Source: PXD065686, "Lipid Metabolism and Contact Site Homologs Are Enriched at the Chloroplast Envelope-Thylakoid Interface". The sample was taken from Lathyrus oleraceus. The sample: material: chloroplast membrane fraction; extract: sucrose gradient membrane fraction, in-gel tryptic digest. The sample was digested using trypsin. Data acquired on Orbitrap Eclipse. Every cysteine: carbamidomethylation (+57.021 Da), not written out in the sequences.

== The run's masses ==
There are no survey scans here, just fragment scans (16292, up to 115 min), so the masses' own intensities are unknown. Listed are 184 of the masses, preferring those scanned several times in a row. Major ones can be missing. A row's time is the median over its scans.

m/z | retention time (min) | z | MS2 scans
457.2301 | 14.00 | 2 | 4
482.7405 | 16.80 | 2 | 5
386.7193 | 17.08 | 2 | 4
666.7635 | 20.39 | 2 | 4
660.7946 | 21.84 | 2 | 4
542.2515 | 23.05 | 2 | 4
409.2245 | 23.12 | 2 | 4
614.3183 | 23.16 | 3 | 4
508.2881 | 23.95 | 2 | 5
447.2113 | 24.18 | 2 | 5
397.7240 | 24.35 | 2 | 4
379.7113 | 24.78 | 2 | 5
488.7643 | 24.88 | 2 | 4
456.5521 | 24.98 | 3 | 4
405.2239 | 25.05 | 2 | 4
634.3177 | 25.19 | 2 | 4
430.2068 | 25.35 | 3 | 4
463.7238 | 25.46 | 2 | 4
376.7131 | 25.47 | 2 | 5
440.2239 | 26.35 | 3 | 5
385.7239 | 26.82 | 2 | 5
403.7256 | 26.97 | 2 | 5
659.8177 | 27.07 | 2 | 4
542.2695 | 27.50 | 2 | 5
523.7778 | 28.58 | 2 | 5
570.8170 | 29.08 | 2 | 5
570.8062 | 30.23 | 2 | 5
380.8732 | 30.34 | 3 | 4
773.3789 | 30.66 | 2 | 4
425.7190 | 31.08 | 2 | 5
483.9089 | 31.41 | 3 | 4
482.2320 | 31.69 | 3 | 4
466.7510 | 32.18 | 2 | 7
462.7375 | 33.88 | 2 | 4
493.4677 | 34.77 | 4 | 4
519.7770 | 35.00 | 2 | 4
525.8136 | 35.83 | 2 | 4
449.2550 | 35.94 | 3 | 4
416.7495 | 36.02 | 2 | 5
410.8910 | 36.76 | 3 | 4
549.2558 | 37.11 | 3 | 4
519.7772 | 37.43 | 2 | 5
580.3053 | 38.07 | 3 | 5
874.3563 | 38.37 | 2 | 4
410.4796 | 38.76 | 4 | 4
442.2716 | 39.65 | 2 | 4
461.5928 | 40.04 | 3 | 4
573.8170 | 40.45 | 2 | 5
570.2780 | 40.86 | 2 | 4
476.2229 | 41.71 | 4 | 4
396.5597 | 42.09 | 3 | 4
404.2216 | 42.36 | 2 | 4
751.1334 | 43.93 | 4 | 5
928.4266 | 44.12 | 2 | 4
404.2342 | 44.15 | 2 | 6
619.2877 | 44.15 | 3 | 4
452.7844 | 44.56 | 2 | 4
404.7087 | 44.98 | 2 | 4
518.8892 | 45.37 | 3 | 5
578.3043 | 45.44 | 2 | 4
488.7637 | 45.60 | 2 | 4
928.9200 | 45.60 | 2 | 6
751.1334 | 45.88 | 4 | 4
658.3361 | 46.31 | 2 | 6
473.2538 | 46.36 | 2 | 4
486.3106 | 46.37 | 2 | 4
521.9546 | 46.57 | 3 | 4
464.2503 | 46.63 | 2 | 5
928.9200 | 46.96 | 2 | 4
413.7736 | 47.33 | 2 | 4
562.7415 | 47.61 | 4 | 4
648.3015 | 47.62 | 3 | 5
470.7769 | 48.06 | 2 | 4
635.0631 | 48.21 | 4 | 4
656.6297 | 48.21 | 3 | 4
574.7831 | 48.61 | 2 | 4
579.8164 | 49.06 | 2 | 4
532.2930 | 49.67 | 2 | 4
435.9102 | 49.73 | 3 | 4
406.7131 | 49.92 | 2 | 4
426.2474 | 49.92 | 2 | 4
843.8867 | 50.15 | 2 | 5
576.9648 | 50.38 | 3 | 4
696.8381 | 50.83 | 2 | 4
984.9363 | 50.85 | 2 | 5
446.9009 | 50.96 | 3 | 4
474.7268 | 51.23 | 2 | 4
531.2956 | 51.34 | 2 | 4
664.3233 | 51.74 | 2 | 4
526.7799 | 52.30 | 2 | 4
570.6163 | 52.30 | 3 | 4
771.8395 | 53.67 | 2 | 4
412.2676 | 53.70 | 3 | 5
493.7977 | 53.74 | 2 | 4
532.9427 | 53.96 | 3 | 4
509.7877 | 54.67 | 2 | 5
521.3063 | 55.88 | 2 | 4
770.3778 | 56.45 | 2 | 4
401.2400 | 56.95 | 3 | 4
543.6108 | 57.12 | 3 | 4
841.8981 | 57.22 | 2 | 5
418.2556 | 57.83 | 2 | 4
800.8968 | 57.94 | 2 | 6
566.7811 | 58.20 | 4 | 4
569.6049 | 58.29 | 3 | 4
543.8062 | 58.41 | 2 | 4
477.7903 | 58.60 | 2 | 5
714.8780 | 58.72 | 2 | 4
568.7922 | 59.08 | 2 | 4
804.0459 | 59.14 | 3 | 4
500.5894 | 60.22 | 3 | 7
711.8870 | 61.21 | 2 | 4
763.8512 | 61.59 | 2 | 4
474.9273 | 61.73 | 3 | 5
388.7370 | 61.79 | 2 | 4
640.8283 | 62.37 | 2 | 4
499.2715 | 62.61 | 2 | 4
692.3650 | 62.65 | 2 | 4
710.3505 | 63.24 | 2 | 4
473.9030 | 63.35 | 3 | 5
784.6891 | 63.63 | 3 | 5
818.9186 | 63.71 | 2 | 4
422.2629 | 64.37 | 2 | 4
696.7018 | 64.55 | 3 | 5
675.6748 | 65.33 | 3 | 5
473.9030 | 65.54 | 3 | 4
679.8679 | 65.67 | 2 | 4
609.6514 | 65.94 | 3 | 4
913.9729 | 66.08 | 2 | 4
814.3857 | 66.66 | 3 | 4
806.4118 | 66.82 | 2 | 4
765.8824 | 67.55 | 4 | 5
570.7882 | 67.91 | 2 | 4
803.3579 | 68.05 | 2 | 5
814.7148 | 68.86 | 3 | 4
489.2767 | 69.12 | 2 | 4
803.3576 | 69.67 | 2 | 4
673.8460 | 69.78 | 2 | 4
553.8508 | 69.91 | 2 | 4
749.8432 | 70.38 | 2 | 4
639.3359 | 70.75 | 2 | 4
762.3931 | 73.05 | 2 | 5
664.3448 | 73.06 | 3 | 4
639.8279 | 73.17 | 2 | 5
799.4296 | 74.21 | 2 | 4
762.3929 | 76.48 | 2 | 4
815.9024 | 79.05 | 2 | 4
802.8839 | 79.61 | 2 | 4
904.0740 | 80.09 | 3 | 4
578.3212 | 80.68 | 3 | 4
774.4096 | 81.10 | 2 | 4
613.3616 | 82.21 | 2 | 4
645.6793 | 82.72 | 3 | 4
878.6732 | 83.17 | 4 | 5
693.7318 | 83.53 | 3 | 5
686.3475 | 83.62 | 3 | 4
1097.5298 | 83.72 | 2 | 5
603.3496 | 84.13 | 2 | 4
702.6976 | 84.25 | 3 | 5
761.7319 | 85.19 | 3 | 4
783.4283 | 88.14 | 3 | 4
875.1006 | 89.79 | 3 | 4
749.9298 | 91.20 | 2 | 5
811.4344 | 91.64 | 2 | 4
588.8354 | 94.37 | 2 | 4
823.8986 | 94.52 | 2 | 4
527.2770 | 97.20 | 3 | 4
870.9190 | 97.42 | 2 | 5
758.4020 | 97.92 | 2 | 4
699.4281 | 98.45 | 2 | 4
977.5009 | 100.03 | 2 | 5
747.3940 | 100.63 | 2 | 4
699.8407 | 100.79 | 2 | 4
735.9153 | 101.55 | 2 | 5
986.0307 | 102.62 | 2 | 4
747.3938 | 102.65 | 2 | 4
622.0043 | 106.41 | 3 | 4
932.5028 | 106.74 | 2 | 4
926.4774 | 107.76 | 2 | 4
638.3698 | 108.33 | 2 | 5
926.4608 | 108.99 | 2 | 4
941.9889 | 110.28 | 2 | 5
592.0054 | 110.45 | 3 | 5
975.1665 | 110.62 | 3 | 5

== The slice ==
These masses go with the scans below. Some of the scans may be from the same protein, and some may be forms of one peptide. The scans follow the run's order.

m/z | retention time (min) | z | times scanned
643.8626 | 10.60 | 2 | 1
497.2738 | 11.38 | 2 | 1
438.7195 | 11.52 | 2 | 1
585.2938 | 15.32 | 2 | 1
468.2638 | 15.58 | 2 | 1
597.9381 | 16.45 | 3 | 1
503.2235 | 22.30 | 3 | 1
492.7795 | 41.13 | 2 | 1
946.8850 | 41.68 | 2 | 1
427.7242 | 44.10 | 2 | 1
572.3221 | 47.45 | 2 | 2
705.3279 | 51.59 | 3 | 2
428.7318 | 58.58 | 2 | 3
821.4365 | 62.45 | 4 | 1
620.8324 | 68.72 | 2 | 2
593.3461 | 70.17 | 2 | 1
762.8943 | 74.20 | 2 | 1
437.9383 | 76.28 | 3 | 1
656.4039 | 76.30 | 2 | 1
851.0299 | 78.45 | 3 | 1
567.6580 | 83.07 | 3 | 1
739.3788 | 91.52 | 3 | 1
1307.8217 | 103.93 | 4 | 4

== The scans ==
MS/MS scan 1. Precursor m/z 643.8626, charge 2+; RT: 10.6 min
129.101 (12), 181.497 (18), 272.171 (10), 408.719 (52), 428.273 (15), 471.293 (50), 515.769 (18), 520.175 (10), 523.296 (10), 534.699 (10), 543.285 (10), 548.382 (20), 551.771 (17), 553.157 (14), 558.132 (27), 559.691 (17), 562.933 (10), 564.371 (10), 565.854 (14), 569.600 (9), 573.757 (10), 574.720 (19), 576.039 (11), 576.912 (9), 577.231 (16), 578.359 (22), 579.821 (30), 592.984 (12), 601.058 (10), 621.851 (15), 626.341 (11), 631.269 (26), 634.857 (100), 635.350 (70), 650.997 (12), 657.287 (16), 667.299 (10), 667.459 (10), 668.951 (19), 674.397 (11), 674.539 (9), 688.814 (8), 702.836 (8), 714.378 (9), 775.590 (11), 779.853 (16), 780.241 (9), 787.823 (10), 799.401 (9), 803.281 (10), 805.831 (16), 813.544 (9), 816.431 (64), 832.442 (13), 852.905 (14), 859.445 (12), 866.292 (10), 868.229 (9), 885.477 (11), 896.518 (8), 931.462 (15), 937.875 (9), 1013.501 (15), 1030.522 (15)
Labelled peaks: 272.171 -> y_2+; 408.719 -> y_7++; 428.273 -> y_3+; 471.293 -> b_4+; 515.769 -> y_9++; 579.821 -> y_10++; 634.857 -> prec-H2O++; 635.350 -> prec-NH3++; 799.401 -> y_7-NH3+; 816.431 -> y_7+; 859.445 -> b_8+; 931.462 -> y_8+; 1013.501 -> y_9-NH3+; 1030.522 -> y_9+
Plausible peptides:
  KKVDGTTERPR (prob. 99%)
From: Large ribosomal subunit protein uL18c (KIW84_010377, A0A9D5BBD9)

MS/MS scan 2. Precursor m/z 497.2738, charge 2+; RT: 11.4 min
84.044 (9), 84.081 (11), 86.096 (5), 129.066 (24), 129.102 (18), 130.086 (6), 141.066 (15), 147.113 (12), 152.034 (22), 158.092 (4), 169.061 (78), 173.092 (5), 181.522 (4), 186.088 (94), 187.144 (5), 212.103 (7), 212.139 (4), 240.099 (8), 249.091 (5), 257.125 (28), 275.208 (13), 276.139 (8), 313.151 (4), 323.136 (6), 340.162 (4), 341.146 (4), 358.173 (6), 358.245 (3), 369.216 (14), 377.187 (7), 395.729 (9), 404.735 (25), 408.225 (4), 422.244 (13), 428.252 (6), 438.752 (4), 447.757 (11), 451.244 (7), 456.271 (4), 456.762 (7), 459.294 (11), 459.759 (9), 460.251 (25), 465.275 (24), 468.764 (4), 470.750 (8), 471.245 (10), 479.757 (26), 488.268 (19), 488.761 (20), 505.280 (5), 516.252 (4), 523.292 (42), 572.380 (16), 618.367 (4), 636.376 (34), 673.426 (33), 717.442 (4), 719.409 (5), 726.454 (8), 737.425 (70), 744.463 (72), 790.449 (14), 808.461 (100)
Labelled peaks: 84.044 -> imm Q-NH3; 84.081 -> imm K-NH3; 86.096 -> imm L/I; 129.102 -> y_1-H2O+; 130.086 -> y_1-NH3+; 147.113 -> y_1+; 158.092 -> a_2+; 169.061 -> b_2-NH3+; 173.092 -> internal AT; 186.088 -> b_2+; 240.099 -> b_3-NH3+; 249.091 -> internal TM[Oxidation]; 257.125 -> b_3+; 275.208 -> y_2+; 276.139 -> internal M[Oxidation]K; 340.162 -> b_4-H2O+; 341.146 -> b_4-NH3+; 358.173 -> b_4+; 358.245 -> y_3-CH4SO+; 369.216 -> y_6++; 377.187 -> internal TM[Oxidation]K; 395.729 -> y_7-H2O++; 404.735 -> y_7++; 422.244 -> y_3+; 459.294 -> y_4-CH4SO+; 459.759 -> y_8-H2O++; 460.251 -> y_8-NH3++; 465.275 -> prec-CH4SO++; 468.764 -> y_8++; 488.268 -> prec-H2O++; 488.761 -> prec-NH3++; 505.280 -> y_4-H2O+; 523.292 -> y_4+; 572.380 -> y_5-CH4SO+; 618.367 -> y_5-H2O+; 636.376 -> y_5+; 673.426 -> y_6-CH4SO+; 719.409 -> y_6-H2O+; 737.425 -> y_6+; 744.463 -> y_7-CH4SO+; 790.449 -> y_7-H2O+; 808.461 -> y_7+
Plausible peptides:
  GQATLTM[Oxidation]KK (prob. 99%)
From: Elongation factor Ts, mitochondrial (EFTS, A0A9D4YQ80)

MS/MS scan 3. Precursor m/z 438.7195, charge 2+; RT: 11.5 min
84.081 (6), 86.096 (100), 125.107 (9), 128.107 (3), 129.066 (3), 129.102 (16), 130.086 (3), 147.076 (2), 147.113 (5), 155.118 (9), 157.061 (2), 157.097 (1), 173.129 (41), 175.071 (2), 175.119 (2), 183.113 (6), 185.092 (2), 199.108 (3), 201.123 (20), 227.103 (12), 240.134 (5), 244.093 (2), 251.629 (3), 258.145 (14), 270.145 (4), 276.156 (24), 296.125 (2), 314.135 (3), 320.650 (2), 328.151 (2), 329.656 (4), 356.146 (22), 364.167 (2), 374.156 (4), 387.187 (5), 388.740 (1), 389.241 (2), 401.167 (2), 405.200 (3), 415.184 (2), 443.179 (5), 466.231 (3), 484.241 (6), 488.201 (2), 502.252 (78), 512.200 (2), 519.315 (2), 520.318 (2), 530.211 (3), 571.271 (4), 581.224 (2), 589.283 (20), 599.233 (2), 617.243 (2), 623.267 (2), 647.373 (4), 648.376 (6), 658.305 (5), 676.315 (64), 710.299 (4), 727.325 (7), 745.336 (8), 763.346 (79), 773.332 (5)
Labelled peaks: 84.081 -> imm K-NH3; 86.096 -> imm L/I; 129.102 -> y_1-H2O+; 130.086 -> y_1-NH3+; 147.076 -> internal SS-CO; 147.113 -> y_1+; 157.061 -> internal SS-H2O; 157.097 -> internal SP-CO; 173.129 -> a_2+; 175.071 -> internal SS; 183.113 -> b_2-H2O+; 185.092 -> internal SP; 199.108 -> internal PE-CO; 201.123 -> b_2+; 227.103 -> internal PE; 251.629 -> y_4++; 258.145 -> y_2-H2O+; 270.145 -> b_3-H2O+; 276.156 -> y_2+; 296.125 -> internal SPE-H2O; 314.135 -> internal SPE; 329.656 -> y_6-H2O++; 356.146 -> internal PEE; 387.187 -> y_3-H2O+; 401.167 -> internal SSPE; 405.200 -> y_3+; 443.179 -> internal SPEE; 484.241 -> y_4-H2O+; 502.252 -> y_4+; 571.271 -> y_5-H2O+; 589.283 -> y_5+; 658.305 -> y_6-H2O+; 676.315 -> y_6+; 745.336 -> y_7-H2O+; 763.346 -> y_7+
Plausible peptides:
  LSSSPEEK (prob. 99%)
From: Maintenance of Photosystem II under High light 2 C-terminal domain-containing protein (KIW84_041312, A0A9D4X9L1)

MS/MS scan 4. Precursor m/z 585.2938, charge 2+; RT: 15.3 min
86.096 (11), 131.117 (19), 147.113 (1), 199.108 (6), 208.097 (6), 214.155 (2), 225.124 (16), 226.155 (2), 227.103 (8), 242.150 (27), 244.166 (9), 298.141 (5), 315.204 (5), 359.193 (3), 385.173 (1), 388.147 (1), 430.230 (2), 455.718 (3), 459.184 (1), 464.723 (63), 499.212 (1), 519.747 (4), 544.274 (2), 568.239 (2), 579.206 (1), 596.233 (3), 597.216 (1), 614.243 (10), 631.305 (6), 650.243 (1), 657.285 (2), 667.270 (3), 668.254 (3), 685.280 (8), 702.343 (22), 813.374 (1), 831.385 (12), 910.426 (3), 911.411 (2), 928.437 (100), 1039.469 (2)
Labelled peaks: 86.096 -> imm L/I; 147.113 -> y_1+; 199.108 -> internal PE-CO; 214.155 -> a_2+; 225.124 -> b_2-NH3+; 226.155 -> y_2-H2O+; 227.103 -> internal PE; 242.150 -> b_2+; 244.166 -> y_2+; 298.141 -> internal PEA; 315.204 -> y_3+; 385.173 -> internal PEAS; 388.147 -> internal ASND; 430.230 -> y_4+; 455.718 -> y_9-H2O++; 464.723 -> y_9++; 499.212 -> internal PEASN; 519.747 -> y_10-H2O++; 544.274 -> y_5+; 614.243 -> internal PEASND; 631.305 -> y_6+; 702.343 -> y_7+; 813.374 -> y_8-H2O+; 831.385 -> y_8+; 910.426 -> y_9-H2O+; 911.411 -> y_9-NH3+; 928.437 -> y_9+; 1039.469 -> y_10-NH3+
Plausible peptides:
  LQPEASNDAPK (prob. 99%)
From: Light-regulated protein (KIW84_033132, A0A9D5AXL3)

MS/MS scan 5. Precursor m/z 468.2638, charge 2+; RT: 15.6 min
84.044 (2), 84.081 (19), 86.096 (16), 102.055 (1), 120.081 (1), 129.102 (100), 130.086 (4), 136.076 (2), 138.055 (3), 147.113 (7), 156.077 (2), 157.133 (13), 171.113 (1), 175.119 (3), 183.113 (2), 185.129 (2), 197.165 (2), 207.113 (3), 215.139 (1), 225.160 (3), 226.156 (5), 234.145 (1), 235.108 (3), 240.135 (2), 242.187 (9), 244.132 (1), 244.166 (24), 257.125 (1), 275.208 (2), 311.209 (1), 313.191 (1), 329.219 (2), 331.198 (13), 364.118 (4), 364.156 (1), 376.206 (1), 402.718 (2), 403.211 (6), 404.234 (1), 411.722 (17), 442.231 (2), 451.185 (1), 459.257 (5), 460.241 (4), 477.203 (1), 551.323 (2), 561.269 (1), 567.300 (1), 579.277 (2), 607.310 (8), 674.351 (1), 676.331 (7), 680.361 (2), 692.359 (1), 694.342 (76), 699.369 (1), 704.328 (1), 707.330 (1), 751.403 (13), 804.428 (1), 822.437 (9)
Labelled peaks: 84.044 -> imm E-H2O; 84.081 -> imm K-NH3; 86.096 -> imm L/I; 102.055 -> imm E; 120.081 -> imm F; 129.102 -> y_1-H2O+; 130.086 -> y_1-NH3+; 147.113 -> y_1+; 207.113 -> internal SF-CO; 225.160 -> b_2-NH3+; 226.156 -> y_2-H2O+; 235.108 -> internal SF; 242.187 -> b_2+; 244.166 -> y_2+; 311.209 -> b_3-H2O+; 313.191 -> y_3-H2O+; 329.219 -> b_3+; 331.198 -> y_3+; 402.718 -> y_7-H2O++; 403.211 -> y_7-NH3++; 411.722 -> y_7++; 442.231 -> y_4-H2O+; 451.185 -> internal SFES; 459.257 -> prec-H2O++; 460.241 -> y_4+; 607.310 -> y_5+; 674.351 -> b_6-H2O+; 676.331 -> y_6-H2O+; 692.359 -> b_6+; 694.342 -> y_6+; 804.428 -> y_7-H2O+; 822.437 -> y_7+
Plausible peptides:
  LKSFESPK (prob. 99%)
From: Uncharacterized protein (KIW84_030279, A0A9D5AZ73)

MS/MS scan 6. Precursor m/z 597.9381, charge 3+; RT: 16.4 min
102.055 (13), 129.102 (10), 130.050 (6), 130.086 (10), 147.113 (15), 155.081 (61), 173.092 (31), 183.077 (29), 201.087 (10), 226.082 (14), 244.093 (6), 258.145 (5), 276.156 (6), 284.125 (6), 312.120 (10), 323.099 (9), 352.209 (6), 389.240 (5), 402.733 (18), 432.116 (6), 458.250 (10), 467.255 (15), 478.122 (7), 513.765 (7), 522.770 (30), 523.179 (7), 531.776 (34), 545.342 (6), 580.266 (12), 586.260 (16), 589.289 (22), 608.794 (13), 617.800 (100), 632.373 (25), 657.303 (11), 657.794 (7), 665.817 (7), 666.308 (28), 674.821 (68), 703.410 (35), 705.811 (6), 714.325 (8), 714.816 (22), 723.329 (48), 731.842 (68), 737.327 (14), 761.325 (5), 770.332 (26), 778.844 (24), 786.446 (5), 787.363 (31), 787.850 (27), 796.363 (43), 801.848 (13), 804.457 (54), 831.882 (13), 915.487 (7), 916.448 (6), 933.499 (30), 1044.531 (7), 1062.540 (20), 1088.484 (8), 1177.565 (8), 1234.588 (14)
Labelled peaks: 102.055 -> a_1+; 129.102 -> y_1-H2O+; 130.086 -> y_1-NH3+; 147.113 -> y_1+; 173.092 -> a_2+; 183.077 -> b_2-H2O+; 201.087 -> b_2+; 226.082 -> internal EN-H2O; 244.093 -> internal EN; 258.145 -> y_2-H2O+; 276.156 -> y_2+; 312.120 -> b_3-H2O+; 352.209 -> y_6++; 389.240 -> y_3+; 402.733 -> y_7++; 458.250 -> y_8-H2O++; 467.255 -> y_8++; 522.770 -> y_9-H2O++; 531.776 -> y_9++; 545.342 -> y_4+; 589.289 -> y_10++; 608.794 -> y_11-H2O++; 617.800 -> y_11++; 632.373 -> y_5+; 665.817 -> y_12-H2O++; 666.308 -> y_12-NH3++; 674.821 -> y_12++; 703.410 -> y_6+; 723.329 -> y_13-NH3++; 731.842 -> y_13++; 786.446 -> y_7-H2O+; 787.363 -> y_14-H2O++; 787.850 -> y_14-NH3++; 796.363 -> y_14++; 804.457 -> y_7+; 831.882 -> y_15++; 915.487 -> y_8-H2O+; 933.499 -> y_8+; 1044.531 -> y_9-H2O+; 1062.540 -> y_9+; 1177.565 -> y_10+; 1234.588 -> y_11+
Plausible peptides:
  EAENNGDEETASRLEK (prob. 99%)
From: Uncharacterized protein (KIW84_030279, A0A9D5AZ73)

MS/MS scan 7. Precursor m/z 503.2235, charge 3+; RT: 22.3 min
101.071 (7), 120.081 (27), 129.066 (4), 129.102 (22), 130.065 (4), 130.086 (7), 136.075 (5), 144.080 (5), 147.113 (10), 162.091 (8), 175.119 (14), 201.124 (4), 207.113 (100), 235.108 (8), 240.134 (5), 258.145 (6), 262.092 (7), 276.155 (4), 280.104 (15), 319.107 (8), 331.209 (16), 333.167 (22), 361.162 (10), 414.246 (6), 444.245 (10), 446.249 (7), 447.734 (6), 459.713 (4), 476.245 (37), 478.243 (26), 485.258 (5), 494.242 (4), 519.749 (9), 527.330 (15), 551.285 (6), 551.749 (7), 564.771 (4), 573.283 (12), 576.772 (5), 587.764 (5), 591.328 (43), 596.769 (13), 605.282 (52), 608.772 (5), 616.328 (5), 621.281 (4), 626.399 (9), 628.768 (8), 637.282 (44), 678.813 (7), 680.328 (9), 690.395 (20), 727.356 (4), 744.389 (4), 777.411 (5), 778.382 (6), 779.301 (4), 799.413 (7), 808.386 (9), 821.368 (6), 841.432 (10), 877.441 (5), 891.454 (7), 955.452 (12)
Labelled peaks: 101.071 -> imm Q; 120.081 -> imm F; 129.102 -> y_1-H2O+; 130.086 -> y_1-NH3+; 147.113 -> y_1+; 207.113 -> a_2+; 235.108 -> b_2+; 258.145 -> y_2-H2O+; 276.155 -> y_2+; 319.107 -> internal GNM[Oxidation]; 519.749 -> y_8-CH4SO++; 551.285 -> y_4+; 551.749 -> y_8++; 576.772 -> y_9-CH4SO++; 605.282 -> y_10-CH4SO++; 608.772 -> y_9++; 616.328 -> y_5-CH4SO+; 628.768 -> y_10-NH3++; 637.282 -> y_10++; 680.328 -> y_5+; 744.389 -> y_6-CH4SO+; 808.386 -> y_6+; 891.454 -> y_7-CH4SO+; 955.452 -> y_7+
Plausible peptides:
  SFGNM[Oxidation]FQEM[Oxidation]KEK (prob. 99%)
From: Uncharacterized protein (KIW84_052904, A0A9D4WRB0)

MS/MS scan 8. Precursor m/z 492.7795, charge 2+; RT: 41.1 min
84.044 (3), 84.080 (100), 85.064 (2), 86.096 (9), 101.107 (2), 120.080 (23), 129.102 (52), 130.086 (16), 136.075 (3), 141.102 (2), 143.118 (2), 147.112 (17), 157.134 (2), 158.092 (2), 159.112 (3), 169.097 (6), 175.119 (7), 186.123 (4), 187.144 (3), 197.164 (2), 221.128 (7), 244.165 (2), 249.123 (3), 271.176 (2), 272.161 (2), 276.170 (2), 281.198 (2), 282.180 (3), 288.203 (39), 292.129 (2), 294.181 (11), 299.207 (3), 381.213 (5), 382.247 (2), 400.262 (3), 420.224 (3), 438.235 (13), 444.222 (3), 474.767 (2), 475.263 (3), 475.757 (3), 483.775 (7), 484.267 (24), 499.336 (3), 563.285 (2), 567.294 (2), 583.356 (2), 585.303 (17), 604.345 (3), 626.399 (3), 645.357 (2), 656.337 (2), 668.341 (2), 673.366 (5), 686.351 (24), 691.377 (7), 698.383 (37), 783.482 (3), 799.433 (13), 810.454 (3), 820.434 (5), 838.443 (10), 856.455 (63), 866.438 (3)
Labelled peaks: 84.080 -> imm K-NH3; 86.096 -> imm L/I; 101.107 -> a_1+; 120.080 -> imm F; 129.102 -> y_1-H2O+; 130.086 -> y_1-NH3+; 147.112 -> y_1+; 169.097 -> b_2-NH3+; 186.123 -> b_2+; 221.128 -> internal TF-CO; 249.123 -> internal TF; 272.161 -> internal GLT; 276.170 -> y_2-H2O+; 281.198 -> b_3-H2O+; 282.180 -> b_3-NH3+; 292.129 -> internal FGS; 294.181 -> y_2+; 299.207 -> b_3+; 381.213 -> y_3+; 382.247 -> b_4-H2O+; 420.224 -> y_4-H2O+; 438.235 -> y_4+; 483.775 -> prec-H2O++; 484.267 -> prec-NH3++; 567.294 -> y_5-H2O+; 585.303 -> y_5+; 604.345 -> b_6+; 668.341 -> y_6-H2O+; 673.366 -> b_7-H2O+; 686.351 -> y_6+; 691.377 -> b_7+; 799.433 -> y_7+; 810.454 -> a_8+; 820.434 -> b_8-H2O+; 838.443 -> b_8+; 856.455 -> y_8+
Plausible peptides:
  KGLTFGSFK (prob. 99%)
From: Uncharacterized protein (KIW84_030279, A0A9D5AZ73)

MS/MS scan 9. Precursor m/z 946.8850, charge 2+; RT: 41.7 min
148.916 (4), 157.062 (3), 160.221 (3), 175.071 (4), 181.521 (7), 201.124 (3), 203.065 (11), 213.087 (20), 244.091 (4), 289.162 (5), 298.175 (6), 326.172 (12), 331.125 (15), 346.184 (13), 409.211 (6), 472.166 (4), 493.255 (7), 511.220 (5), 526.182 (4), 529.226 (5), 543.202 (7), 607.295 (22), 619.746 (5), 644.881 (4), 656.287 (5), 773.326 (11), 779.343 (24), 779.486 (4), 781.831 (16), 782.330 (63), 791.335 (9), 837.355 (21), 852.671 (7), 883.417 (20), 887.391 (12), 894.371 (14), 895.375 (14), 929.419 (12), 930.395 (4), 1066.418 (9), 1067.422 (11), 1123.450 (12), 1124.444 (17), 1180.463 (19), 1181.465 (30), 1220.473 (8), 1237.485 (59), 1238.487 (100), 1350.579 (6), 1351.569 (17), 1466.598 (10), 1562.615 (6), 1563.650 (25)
Labelled peaks: 175.071 -> a_2+; 203.065 -> b_2+; 289.162 -> y_3+; 326.172 -> internal PDI; 331.125 -> b_3+; 346.184 -> y_4+; 493.255 -> y_5+; 526.182 -> b_5-NH3+; 543.202 -> b_5+; 607.295 -> y_6+; 656.287 -> b_6+; 779.343 -> y_8+; 781.831 -> y_17++; 894.371 -> y_9+; 895.375 -> y_9+ 13C; 1066.418 -> y_11+; 1067.422 -> y_11+ 13C; 1123.450 -> y_12+; 1180.463 -> y_13+; 1237.485 -> y_14+; 1350.579 -> y_15+
Plausible peptides:
  SDQPDIGGGGDDGDNFGGGR (prob. 99%)
From: Retention in endoplasmic reticulum protein 1 (KIW84_057145, A0A9D5ANF8)

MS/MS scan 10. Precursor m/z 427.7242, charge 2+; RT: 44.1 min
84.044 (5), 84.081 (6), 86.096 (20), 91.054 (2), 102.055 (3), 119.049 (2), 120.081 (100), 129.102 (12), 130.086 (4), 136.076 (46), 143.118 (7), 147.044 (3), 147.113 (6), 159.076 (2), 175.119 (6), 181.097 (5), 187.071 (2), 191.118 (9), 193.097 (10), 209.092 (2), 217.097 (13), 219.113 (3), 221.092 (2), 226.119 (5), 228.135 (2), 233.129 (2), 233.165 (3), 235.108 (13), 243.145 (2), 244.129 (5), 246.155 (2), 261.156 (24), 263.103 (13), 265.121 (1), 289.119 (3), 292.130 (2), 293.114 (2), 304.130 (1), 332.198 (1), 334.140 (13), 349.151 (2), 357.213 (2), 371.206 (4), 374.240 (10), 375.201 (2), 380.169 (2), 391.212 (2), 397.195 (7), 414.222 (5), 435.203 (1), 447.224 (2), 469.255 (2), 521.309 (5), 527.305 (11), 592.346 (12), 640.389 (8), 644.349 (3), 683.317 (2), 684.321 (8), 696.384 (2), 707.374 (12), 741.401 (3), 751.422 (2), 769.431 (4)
Labelled peaks: 84.081 -> imm K-NH3; 86.096 -> imm L/I; 120.081 -> imm F; 129.102 -> y_1-H2O+; 130.086 -> y_1-NH3+; 147.113 -> y_1+; 159.076 -> internal DA-CO; 187.071 -> internal DA; 191.118 -> internal AF-CO; 219.113 -> internal AF; 228.135 -> internal IN; 235.108 -> a_2+; 243.145 -> y_2-H2O+; 244.129 -> y_2-NH3+; 261.156 -> y_2+; 263.103 -> b_2+; 332.198 -> internal AFI; 334.140 -> b_3+; 357.213 -> y_3-NH3+; 374.240 -> y_3+; 375.201 -> internal FIN; 447.224 -> internal DAFI; 521.309 -> y_4+; 592.346 -> y_5+; 707.374 -> y_6+
Plausible peptides:
  FDAFINK (prob. 99%)
From: HR-like lesion-inducer (KIW84_032082, A0A9D4XSC9)

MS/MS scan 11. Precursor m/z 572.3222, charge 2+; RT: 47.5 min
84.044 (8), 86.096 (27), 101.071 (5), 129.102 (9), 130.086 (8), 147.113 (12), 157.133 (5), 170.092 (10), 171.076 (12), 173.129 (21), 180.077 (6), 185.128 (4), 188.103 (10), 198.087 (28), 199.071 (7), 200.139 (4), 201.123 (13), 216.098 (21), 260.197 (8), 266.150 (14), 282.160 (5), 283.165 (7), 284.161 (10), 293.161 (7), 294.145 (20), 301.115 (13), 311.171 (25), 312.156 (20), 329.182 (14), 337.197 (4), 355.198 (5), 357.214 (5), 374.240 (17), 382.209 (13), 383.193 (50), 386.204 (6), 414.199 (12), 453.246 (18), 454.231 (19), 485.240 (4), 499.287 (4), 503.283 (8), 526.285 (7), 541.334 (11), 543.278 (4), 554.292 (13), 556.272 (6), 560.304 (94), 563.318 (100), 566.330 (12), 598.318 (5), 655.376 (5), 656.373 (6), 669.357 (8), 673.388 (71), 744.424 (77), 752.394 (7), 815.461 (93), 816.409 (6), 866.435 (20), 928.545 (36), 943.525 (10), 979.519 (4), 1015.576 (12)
Labelled peaks: 84.044 -> imm E-H2O; 86.096 -> imm L/I; 101.071 -> a_1+; 129.102 -> y_1-H2O+; 130.086 -> y_1-NH3+; 147.113 -> y_1+; 157.133 -> internal IA-CO; 173.129 -> internal SI-CO; 185.128 -> internal IA; 188.103 -> a_2+; 198.087 -> b_2-H2O+; 199.071 -> b_2-NH3+; 201.123 -> internal SI; 216.098 -> b_2+; 260.197 -> y_2+; 301.115 -> internal GEN; 311.171 -> b_3-H2O+; 312.156 -> b_3-NH3+; 329.182 -> b_3+; 337.197 -> y_6++; 357.214 -> y_3-NH3+; 374.240 -> y_3+; 382.209 -> b_4-H2O+; 383.193 -> b_4-NH3+; 414.199 -> internal IGEN; 453.246 -> b_5-H2O+; 454.231 -> b_5-NH3+; 499.287 -> y_10-H2O++; 503.283 -> y_4+; 543.278 -> y_5-NH3+; 560.304 -> y_5+; 563.318 -> prec-H2O++; 566.330 -> b_6-H2O+; 655.376 -> y_6-H2O+; 673.388 -> y_6+; 744.424 -> y_7+; 752.394 -> b_8-H2O+; 815.461 -> y_8+; 866.435 -> b_9-H2O+; 928.545 -> y_9+; 979.519 -> b_10-H2O+; 1015.576 -> y_10+
Plausible peptides:
  QSIAAIGENIK (prob. 99%)
From: Elongation factor Ts, mitochondrial (EFTS, A0A9D4YQ80)

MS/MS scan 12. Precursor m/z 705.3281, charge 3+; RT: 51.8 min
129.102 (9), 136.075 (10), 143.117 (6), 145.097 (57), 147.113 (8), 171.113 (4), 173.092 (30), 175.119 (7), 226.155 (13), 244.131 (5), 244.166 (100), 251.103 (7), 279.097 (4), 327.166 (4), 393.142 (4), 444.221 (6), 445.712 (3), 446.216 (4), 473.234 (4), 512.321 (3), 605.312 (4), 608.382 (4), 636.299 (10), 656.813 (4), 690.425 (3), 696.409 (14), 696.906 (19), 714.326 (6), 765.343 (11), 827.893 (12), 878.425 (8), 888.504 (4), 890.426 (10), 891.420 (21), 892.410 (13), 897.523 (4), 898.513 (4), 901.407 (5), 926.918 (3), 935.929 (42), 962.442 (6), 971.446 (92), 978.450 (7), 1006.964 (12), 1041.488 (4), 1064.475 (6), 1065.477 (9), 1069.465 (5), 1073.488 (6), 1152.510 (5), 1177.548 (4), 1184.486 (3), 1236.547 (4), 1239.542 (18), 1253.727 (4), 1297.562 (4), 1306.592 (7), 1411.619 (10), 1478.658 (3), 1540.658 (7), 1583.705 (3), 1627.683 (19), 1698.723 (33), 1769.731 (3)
Labelled peaks: 129.102 -> y_1-H2O+; 136.075 -> imm Y; 145.097 -> a_2+; 147.113 -> y_1+; 173.092 -> b_2+; 226.155 -> y_2-H2O+; 244.131 -> b_3+; 244.166 -> y_2+; 251.103 -> internal DY-CO; 279.097 -> internal DY; 393.142 -> internal YND; 473.234 -> y_4+; 636.299 -> y_5+; 656.813 -> y_10++; 714.326 -> y_11++; 765.343 -> y_6+; 827.893 -> y_13++; 878.425 -> y_7+; 892.410 -> y_14++; 935.929 -> y_15++; 962.442 -> y_16-H2O++; 971.446 -> y_16++; 1006.964 -> y_17++; 1041.488 -> y_8+; 1073.488 -> b_10+; 1236.547 -> b_11+
Plausible peptides:
  TAASENIDRDYLEYNDPK (prob. 99%)
From: Light-regulated protein (KIW84_033132, A0A9D5AXL3)

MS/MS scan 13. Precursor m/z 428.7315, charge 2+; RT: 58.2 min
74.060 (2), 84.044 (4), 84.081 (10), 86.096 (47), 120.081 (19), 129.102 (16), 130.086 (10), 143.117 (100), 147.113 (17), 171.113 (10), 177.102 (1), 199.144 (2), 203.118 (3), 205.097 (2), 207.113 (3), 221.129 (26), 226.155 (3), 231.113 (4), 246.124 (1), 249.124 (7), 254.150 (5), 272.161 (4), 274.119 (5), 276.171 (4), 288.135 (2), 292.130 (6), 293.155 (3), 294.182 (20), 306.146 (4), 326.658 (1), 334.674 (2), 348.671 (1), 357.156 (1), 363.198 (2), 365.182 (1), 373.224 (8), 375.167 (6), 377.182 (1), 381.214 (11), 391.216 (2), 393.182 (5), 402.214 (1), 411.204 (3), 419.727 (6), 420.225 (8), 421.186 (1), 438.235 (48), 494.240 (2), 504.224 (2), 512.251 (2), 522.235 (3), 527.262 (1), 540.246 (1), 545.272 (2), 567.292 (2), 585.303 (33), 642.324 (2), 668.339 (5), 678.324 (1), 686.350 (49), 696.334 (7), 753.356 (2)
Relative to scan 8, this peptide measures about 128.10 Da lighter. Recurring here: that scan's y_1+, y_2+, y_3+, y_4+, y_5+ and y_6+. Moved by the same mass: that scan's b_3+ to 171.113 (b_2+ here).
Labelled peaks: 74.060 -> imm T; 84.081 -> imm K-NH3; 86.096 -> imm L/I; 120.081 -> imm F; 129.102 -> y_1-H2O+; 130.086 -> y_1-NH3+; 143.117 -> a_2+; 147.113 -> y_1+; 171.113 -> b_2+; 177.102 -> internal FG-CO; 205.097 -> internal FG; 221.129 -> internal TF-CO; 231.113 -> internal TF-H2O; 249.124 -> internal TF; 254.150 -> b_3-H2O+; 272.161 -> b_3+; 274.119 -> internal FGS-H2O; 276.171 -> y_2-H2O+; 288.135 -> internal TFG-H2O; 292.130 -> internal FGS; 293.155 -> y_5++; 294.182 -> y_2+; 306.146 -> internal TFG; 334.674 -> y_6-H2O++; 381.214 -> y_3+; 391.216 -> y_7-H2O++; 419.727 -> prec-H2O++; 420.225 -> y_4-H2O+; 438.235 -> y_4+; 545.272 -> b_6-H2O+; 567.292 -> y_5-H2O+; 585.303 -> y_5+; 668.339 -> y_6-H2O+; 686.350 -> y_6+
Plausible peptides:
  GLTFGSFK (prob. 99%)
From: Uncharacterized protein (KIW84_030279, A0A9D5AZ73)

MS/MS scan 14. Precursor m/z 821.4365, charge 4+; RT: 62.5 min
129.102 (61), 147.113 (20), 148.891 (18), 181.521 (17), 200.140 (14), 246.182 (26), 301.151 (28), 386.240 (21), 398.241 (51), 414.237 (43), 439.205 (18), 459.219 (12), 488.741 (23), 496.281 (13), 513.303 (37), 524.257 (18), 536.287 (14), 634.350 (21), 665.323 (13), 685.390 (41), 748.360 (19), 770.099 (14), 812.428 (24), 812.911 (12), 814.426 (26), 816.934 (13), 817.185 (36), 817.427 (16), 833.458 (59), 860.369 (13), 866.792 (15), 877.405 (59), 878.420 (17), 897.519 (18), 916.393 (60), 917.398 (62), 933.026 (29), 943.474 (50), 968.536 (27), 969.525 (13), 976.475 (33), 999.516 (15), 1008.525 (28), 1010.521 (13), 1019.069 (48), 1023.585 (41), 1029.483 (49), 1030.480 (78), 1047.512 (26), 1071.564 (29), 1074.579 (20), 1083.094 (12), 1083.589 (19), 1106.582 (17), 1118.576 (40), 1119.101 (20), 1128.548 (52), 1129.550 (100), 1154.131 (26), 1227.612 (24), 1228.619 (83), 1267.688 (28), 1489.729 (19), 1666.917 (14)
Labelled peaks: 129.102 -> y_1-H2O+; 147.113 -> y_1+; 200.140 -> internal AK; 246.182 -> y_2+; 301.151 -> internal AQT; 439.205 -> b_8++; 459.219 -> b_4+; 488.741 -> b_9++; 524.257 -> b_10++; 536.287 -> y_10++; 634.350 -> y_12++; 665.323 -> b_13-H2O++; 685.390 -> y_7+; 748.360 -> b_7+; 814.426 -> y_8+; 816.934 -> prec-H2O++++; 817.185 -> prec-NH3++++; 833.458 -> y_16++; 860.369 -> b_8-NH3+; 866.792 -> b_25+++; 877.405 -> b_8+; 933.026 -> y_18++; 943.474 -> y_9+; 968.536 -> y_19++; 976.475 -> b_9+; 999.516 -> b_20-H2O++; 1008.525 -> b_20++; 1019.069 -> y_20++; 1030.480 -> b_10-NH3+; 1047.512 -> b_10+; 1071.564 -> y_10+; 1074.579 -> y_21-NH3++; 1083.094 -> y_21++; 1083.589 -> y_21++ 13C; 1106.582 -> b_22++; 1154.131 -> y_23++; 1267.688 -> y_12+; 1489.729 -> b_15+
Plausible peptides:
  KSQDFAAEVAAQTAAKPVTTPVKEEPAAAEVK (prob. 99%)
From: Elongation factor Ts, mitochondrial (EFTS, A0A9D4YQ80)

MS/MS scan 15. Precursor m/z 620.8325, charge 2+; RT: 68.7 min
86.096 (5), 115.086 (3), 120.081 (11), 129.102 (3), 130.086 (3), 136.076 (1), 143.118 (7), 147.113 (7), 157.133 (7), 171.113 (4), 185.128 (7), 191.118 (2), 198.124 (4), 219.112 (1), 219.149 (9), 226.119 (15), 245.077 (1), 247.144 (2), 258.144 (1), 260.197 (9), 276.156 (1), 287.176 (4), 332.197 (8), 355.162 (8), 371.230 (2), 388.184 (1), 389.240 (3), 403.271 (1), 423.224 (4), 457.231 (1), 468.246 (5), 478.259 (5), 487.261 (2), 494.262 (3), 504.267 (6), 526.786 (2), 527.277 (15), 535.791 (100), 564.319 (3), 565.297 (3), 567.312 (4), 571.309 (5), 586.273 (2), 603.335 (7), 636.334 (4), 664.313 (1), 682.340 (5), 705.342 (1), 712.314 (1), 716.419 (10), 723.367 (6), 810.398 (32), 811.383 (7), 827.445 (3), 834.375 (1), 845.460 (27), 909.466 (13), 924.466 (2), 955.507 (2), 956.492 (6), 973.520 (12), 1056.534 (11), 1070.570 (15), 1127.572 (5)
Labelled peaks: 86.096 -> imm L/I; 120.081 -> imm F; 129.102 -> y_1-H2O+; 130.086 -> y_1-NH3+; 147.113 -> y_1+; 157.133 -> a_2+; 185.128 -> b_2+; 258.144 -> y_2-H2O+; 276.156 -> y_2+; 332.197 -> b_3+; 423.224 -> y_3+; 494.262 -> y_4+; 565.297 -> y_5+; 636.334 -> y_6+; 723.367 -> y_7+; 810.398 -> y_8+; 909.466 -> y_9+; 1056.534 -> y_10+; 1127.572 -> y_11+
Plausible peptides:
  IAFVSSAAAFEK (prob. 99%)
From: Maintenance of Photosystem II under High light 2 C-terminal domain-containing protein (KIW84_041312, A0A9D4X9L1)

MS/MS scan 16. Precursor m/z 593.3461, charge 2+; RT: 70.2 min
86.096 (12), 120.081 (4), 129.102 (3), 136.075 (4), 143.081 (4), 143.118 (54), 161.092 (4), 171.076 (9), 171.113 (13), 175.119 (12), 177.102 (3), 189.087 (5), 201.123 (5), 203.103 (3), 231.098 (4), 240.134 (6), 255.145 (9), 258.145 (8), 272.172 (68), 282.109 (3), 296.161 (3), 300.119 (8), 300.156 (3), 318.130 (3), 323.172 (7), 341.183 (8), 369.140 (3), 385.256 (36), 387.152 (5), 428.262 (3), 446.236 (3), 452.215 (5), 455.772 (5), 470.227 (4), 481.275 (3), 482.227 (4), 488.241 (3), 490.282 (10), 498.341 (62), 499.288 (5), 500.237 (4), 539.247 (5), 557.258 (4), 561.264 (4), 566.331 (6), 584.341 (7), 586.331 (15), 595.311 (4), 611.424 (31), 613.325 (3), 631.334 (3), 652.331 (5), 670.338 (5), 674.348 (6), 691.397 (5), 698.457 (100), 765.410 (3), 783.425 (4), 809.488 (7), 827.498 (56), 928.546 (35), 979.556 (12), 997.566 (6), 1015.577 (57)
Labelled peaks: 86.096 -> imm L/I; 161.092 -> internal TS-CO; 171.076 -> internal TS-H2O; 175.119 -> y_1+; 189.087 -> internal TS; 201.123 -> internal LS; 255.145 -> y_2-NH3+; 272.172 -> y_2+; 385.256 -> y_3+; 470.227 -> b_5-H2O+; 488.241 -> b_5+; 498.341 -> y_4+; 557.258 -> b_6-H2O+; 584.341 -> prec-H2O++; 611.424 -> y_5+; 670.338 -> b_7-H2O+; 698.457 -> y_6+; 783.425 -> b_8-H2O+
Plausible peptides:
  ATSDLSLLLPR (prob. 99%)
From: Uncharacterized protein (KIW84_066009, A0A9D4WGZ2)

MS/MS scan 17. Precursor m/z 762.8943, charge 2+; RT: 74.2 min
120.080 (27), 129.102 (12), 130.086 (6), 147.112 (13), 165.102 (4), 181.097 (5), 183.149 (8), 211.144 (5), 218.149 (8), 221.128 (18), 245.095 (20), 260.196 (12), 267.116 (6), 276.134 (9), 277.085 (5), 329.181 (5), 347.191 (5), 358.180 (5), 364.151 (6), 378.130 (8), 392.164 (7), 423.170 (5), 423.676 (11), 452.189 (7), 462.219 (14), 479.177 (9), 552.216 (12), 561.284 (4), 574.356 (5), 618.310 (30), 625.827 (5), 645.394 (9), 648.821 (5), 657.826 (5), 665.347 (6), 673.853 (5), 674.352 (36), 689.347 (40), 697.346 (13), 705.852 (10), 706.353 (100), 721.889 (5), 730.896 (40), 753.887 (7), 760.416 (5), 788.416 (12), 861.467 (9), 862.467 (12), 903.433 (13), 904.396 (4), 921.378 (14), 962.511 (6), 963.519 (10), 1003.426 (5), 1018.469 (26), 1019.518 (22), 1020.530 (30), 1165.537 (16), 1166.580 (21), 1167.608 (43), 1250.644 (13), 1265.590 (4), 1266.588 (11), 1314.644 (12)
Labelled peaks: no ion series assigned
Plausible peptides: not identified
Part of the spectrum fits: FQM[Oxidation]EPNTGVTFDDVAGVDEAK, 3+, precursor 762.68. Ions: 147.112 -> y_1+; 218.149 -> y_2+; 276.134 -> b_2+; 347.191 -> y_3+; 423.170 -> b_3+; 462.219 -> y_4+; 552.216 -> b_4+; 561.284 -> y_5+; 618.310 -> y_6+; 689.347 -> y_7+; 788.416 -> y_8+; 921.378 -> b_8+; 1018.469 -> y_10+; 1165.537 -> y_11+; 1266.588 -> y_12+

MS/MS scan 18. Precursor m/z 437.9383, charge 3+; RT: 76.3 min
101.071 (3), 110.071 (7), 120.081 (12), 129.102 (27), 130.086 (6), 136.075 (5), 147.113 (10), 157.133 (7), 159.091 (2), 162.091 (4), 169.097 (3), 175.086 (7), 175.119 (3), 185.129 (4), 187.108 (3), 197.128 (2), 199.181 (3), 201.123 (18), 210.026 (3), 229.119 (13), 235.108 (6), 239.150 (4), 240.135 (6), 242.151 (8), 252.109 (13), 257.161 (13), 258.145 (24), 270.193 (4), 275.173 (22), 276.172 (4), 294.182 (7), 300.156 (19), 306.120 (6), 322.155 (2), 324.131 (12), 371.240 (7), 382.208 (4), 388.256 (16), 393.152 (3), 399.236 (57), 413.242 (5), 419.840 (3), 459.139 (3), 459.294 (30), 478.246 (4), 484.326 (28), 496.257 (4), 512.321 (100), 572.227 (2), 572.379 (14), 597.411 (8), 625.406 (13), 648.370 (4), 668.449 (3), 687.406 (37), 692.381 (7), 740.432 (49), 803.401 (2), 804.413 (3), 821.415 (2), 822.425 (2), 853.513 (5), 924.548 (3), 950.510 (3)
Labelled peaks: 101.071 -> imm Q; 129.102 -> y_1-H2O+; 130.086 -> y_1-NH3+; 147.113 -> y_1+; 157.133 -> internal LA-CO; 185.129 -> internal LA; 201.123 -> internal ID-CO; 229.119 -> internal ID; 242.151 -> internal IQ; 257.161 -> y_2-H2O+; 258.145 -> y_2-NH3+; 270.193 -> b_2+; 275.173 -> y_2+; 300.156 -> internal DLA; 371.240 -> a_3+; 382.208 -> b_3-NH3+; 388.256 -> y_3+; 399.236 -> b_3+; 413.242 -> internal IDLA; 459.294 -> y_4+; 484.326 -> a_4+; 512.321 -> b_4+; 572.379 -> y_5+; 597.411 -> a_5+; 625.406 -> b_5+; 687.406 -> y_6+; 740.432 -> b_6+; 853.513 -> b_7+; 924.548 -> b_8+
Plausible peptides:
  RLELIDLAIQK (prob. 99%)
From: Uncharacterized protein (KIW84_052904, A0A9D4WRB0)

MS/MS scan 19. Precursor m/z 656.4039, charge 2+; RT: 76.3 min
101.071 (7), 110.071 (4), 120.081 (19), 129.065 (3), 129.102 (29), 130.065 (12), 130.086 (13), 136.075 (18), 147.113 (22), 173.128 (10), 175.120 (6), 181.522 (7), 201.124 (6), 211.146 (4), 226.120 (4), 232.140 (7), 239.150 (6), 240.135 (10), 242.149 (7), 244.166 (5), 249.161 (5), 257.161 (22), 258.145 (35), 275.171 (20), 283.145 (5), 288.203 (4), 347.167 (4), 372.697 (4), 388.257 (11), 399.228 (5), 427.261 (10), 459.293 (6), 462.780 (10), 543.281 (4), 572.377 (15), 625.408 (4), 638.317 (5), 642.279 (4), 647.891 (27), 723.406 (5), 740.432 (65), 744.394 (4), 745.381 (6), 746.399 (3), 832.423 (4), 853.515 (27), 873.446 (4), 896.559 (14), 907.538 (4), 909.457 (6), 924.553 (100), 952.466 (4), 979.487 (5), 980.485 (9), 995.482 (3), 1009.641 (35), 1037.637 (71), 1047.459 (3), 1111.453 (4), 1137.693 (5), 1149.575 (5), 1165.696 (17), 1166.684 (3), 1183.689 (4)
Same neutral mass as scan 18, at another charge and at about the same time. Shared peaks include that scan's b_6+, b_7+, b_8+, y_1+, y_2+, y_3+, y_4+ and y_5+.
Labelled peaks: 101.071 -> imm Q; 129.102 -> y_1-H2O+; 130.086 -> y_1-NH3+; 147.113 -> y_1+; 242.149 -> internal IQ; 257.161 -> y_2-H2O+; 258.145 -> y_2-NH3+; 275.171 -> y_2+; 388.257 -> y_3+; 427.261 -> b_7++; 459.293 -> y_4+; 462.780 -> b_8++; 572.377 -> y_5+; 625.408 -> b_5+; 647.891 -> prec-NH3++; 723.406 -> b_6-NH3+; 740.432 -> b_6+; 853.515 -> b_7+; 896.559 -> a_8+; 924.553 -> b_8+; 1009.641 -> a_9+; 1037.637 -> b_9+; 1137.693 -> y_10-H2O+; 1165.696 -> b_10+
Plausible peptides:
  RLELIDLAIQK (prob. 99%)
From: Uncharacterized protein (KIW84_052904, A0A9D4WRB0)

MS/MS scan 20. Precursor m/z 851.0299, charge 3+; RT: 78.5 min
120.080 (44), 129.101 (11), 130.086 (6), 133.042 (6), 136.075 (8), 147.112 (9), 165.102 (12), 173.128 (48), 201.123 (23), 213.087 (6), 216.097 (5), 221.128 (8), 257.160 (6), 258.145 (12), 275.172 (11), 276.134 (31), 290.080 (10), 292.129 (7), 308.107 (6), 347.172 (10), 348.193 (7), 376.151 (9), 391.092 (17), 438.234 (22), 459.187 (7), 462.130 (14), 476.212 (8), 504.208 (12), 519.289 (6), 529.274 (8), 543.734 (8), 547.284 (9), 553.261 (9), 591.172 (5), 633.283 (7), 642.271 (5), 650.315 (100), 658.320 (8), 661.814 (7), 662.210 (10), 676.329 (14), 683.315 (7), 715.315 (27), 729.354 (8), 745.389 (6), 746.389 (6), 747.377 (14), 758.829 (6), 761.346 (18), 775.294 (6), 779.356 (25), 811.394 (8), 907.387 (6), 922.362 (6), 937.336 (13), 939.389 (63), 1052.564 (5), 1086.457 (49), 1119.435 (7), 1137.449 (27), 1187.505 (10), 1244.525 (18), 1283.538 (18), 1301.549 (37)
Labelled peaks: 120.080 -> imm F; 129.101 -> y_1-H2O+; 130.086 -> y_1-NH3+; 133.042 -> imm C(cam); 136.075 -> imm Y; 147.112 -> y_1+; 173.128 -> a_2+; 201.123 -> b_2+; 213.087 -> internal PD; 216.097 -> internal GGT; 257.160 -> y_2-H2O+; 258.145 -> y_2-NH3+; 275.172 -> y_2+; 276.134 -> internal FQ; 290.080 -> internal CE; 292.129 -> internal YQ; 308.107 -> internal FC; 347.172 -> internal FQA; 348.193 -> b_3+; 376.151 -> internal PDY; 391.092 -> internal CDD; 438.234 -> y_3+; 462.130 -> internal ACDD; 476.212 -> internal FQAE; 504.208 -> internal PDYQ; 519.289 -> a_5+; 529.274 -> b_5-H2O+; 543.734 -> y_8++; 547.284 -> b_5+; 553.261 -> y_4+; 633.283 -> y_5-NH3+; 642.271 -> y_11-H2O++; 650.315 -> y_5+; 658.320 -> b_6-H2O+; 676.329 -> b_6+; 729.354 -> b_7-H2O+; 761.346 -> y_6-H2O+; 779.356 -> y_6+; 907.387 -> b_8+; 922.362 -> y_7-NH3+; 939.389 -> y_7+; 1086.457 -> y_8+; 1119.435 -> b_10-H2O+; 1137.449 -> b_10+; 1187.505 -> y_9+; 1244.525 -> y_10+; 1283.538 -> y_11-H2O+; 1301.549 -> y_11+
Plausible peptides:
  TVFQAEACDDLGGTFCEPDYQK (prob. 99%)
From: Light-regulated protein (KIW84_033132, A0A9D5AXL3)

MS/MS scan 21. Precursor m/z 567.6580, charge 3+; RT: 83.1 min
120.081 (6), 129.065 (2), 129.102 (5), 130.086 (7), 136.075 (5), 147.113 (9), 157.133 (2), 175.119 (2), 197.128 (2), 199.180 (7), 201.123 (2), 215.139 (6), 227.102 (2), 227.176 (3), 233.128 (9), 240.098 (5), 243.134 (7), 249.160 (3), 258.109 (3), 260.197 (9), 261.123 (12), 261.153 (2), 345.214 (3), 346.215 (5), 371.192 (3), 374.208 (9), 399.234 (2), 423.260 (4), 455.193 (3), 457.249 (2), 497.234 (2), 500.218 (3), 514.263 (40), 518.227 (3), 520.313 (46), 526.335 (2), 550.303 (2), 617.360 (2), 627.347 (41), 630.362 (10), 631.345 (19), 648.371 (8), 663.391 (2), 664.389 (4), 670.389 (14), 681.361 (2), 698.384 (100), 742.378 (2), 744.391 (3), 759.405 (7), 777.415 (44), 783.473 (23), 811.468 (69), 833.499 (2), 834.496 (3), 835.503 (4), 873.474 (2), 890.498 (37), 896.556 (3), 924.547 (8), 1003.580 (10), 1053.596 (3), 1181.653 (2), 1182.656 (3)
Labelled peaks: 129.102 -> y_1-H2O+; 130.086 -> y_1-NH3+; 136.075 -> imm Y; 147.113 -> y_1+; 199.180 -> internal LL-CO; 215.139 -> internal LE-CO; 227.176 -> internal LL; 233.128 -> internal PY-CO; 240.098 -> internal EQ-H2O; 243.134 -> internal LE; 258.109 -> internal EQ; 260.197 -> y_2+; 261.123 -> internal PY; 371.192 -> internal LEQ; 374.208 -> internal PYI; 399.234 -> b_3+; 423.260 -> y_3+; 497.234 -> b_4-NH3+; 514.263 -> b_4+; 518.227 -> internal EQPY; 520.313 -> y_4+; 627.347 -> b_5+; 631.345 -> y_5-NH3+; 648.371 -> y_5+; 670.389 -> a_6+; 681.361 -> b_6-NH3+; 698.384 -> b_6+; 759.405 -> y_6-H2O+; 777.415 -> y_6+; 783.473 -> a_7+; 811.468 -> b_7+; 873.474 -> y_7-NH3+; 890.498 -> y_7+; 896.556 -> a_8+; 924.547 -> b_8+; 1003.580 -> y_8+; 1053.596 -> b_9+; 1181.653 -> b_10+; 1182.656 -> b_10+ 13C
Plausible peptides:
  RLEDLALLEQPYIK (prob. 99%)
From: Elongation factor Ts, mitochondrial (EFTS, A0A9D4YQ80)

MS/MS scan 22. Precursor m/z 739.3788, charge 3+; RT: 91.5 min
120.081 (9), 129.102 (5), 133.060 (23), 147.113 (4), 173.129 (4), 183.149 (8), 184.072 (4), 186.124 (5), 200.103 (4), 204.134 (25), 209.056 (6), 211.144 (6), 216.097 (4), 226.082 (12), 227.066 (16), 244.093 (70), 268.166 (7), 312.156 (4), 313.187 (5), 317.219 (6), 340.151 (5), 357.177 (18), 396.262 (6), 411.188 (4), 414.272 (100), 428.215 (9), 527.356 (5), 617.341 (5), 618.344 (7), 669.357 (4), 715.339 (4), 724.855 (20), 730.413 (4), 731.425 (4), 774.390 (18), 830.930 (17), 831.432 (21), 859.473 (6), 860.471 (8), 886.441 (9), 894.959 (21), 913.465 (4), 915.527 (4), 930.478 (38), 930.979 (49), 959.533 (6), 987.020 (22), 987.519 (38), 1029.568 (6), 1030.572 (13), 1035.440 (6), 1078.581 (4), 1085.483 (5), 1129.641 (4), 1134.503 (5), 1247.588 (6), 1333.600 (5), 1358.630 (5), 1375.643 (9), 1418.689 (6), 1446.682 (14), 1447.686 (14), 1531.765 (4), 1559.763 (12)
Labelled peaks: 120.081 -> imm F; 129.102 -> y_1-H2O+; 147.113 -> y_1+; 183.149 -> internal IP-CO; 186.124 -> y_2-H2O+; 200.103 -> internal AQ; 204.134 -> y_2+; 211.144 -> internal IP; 216.097 -> a_2+; 226.082 -> b_2-H2O+; 227.066 -> b_2-NH3+; 244.093 -> b_2+; 268.166 -> internal PLG; 313.187 -> internal QLA; 317.219 -> y_3+; 340.151 -> b_3-NH3+; 357.177 -> b_3+; 396.262 -> y_4-H2O+; 411.188 -> b_4-NH3+; 414.272 -> y_4+; 428.215 -> b_4+; 527.356 -> y_5+; 669.357 -> b_6+; 724.855 -> y_13++; 774.390 -> y_14++; 830.930 -> y_15++; 831.432 -> y_15++ 13C; 886.441 -> y_16-NH3++; 894.959 -> y_16++; 930.478 -> y_17++; 930.979 -> y_17++ 13C; 987.020 -> y_18++; 987.519 -> y_9-H2O+
Plausible peptides:
  DQLAQLVGDRDDDFTIPLGK (prob. 99%)
From: Uncharacterized protein (KIW84_020459, A0A9D4Y549)

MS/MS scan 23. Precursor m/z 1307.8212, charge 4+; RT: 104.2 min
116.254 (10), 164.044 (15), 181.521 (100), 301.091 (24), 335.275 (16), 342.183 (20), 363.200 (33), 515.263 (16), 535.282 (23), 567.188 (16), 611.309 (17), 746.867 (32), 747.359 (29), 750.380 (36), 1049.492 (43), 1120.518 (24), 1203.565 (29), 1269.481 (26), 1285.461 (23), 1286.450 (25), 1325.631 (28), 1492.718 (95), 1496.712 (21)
Labelled peaks: no ion series assigned
Plausible peptides: no reliable match

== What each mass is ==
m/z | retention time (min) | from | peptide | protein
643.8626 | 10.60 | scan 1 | KKVDGTTERPR | Large ribosomal subunit protein uL18c (A0A9D5BBD9)
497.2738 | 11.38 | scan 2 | GQATLTM[Oxidation]KK | EFTS
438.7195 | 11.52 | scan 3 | LSSSPEEK | Maintenance of Photosystem II under High light 2 C-terminal domain-containing protein (A0A9D4X9L1)
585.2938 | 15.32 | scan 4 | LQPEASNDAPK | Light-regulated protein (A0A9D5AXL3)
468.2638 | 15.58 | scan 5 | LKSFESPK | Uncharacterized protein (A0A9D5AZ73)
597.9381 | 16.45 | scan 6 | EAENNGDEETASRLEK | Uncharacterized protein (A0A9D5AZ73)
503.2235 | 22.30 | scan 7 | SFGNM[Oxidation]FQEM[Oxidation]KEK | Uncharacterized protein (A0A9D4WRB0)
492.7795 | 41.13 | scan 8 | KGLTFGSFK | Uncharacterized protein (A0A9D5AZ73)
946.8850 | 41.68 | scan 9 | SDQPDIGGGGDDGDNFGGGR | Retention in endoplasmic reticulum protein 1 (A0A9D5ANF8)
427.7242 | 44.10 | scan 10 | FDAFINK | HR-like lesion-inducer (A0A9D4XSC9)
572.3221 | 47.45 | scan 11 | QSIAAIGENIK | EFTS
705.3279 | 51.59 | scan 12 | TAASENIDRDYLEYNDPK | Light-regulated protein (A0A9D5AXL3)
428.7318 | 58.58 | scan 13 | GLTFGSFK | Uncharacterized protein (A0A9D5AZ73)
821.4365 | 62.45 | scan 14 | KSQDFAAEVAAQTAAKPVTTPVKEEPAAAEVK | EFTS
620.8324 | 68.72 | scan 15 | IAFVSSAAAFEK | Maintenance of Photosystem II under High light 2 C-terminal domain-containing protein (A0A9D4X9L1)
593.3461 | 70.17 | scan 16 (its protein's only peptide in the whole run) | ATSDLSLLLPR | Uncharacterized protein (A0A9D4WGZ2) (rests on one peptide)
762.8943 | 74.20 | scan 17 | not assigned | -
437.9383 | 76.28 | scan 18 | RLELIDLAIQK | Uncharacterized protein (A0A9D4WRB0)
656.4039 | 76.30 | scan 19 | RLELIDLAIQK | Uncharacterized protein (A0A9D4WRB0)
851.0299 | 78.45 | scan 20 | TVFQAEACDDLGGTFCEPDYQK | Light-regulated protein (A0A9D5AXL3)
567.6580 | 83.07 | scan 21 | RLEDLALLEQPYIK | EFTS
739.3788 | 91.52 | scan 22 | DQLAQLVGDRDDDFTIPLGK | Uncharacterized protein (A0A9D4Y549)
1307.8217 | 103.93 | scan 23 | not assigned | -

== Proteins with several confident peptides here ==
- Scans 2, 11, 14 and 21: 4 peptides of Elongation factor Ts, mitochondrial (EFTS, A0A9D4YQ80). These scans cover residues 315-323, 747-760, 798-829 and 1013-1023 of its 1044 residues.
- Scans 3 and 15: 2 peptides of Maintenance of Photosystem II under High light 2 C-terminal domain-containing protein (KIW84_041312, A0A9D4X9L1). These scans cover residues 156-163 and 190-201 of its 215 residues.
- Scans 4, 12 and 20: 3 peptides of Light-regulated protein (KIW84_033132, A0A9D5AXL3). These scans cover residues 89-139 of its 142 residues.
- Scans 5, 6, 8 and 13: 4 peptides of Uncharacterized protein (KIW84_030279, A0A9D5AZ73). These scans cover residues 153-168, 183-191 and 259-266 of its 347 residues.
- Scans 7, 18 and 19: 2 peptides of Uncharacterized protein (KIW84_052904, A0A9D4WRB0). These scans cover residues 6-16 and 144-155 of its 195 residues.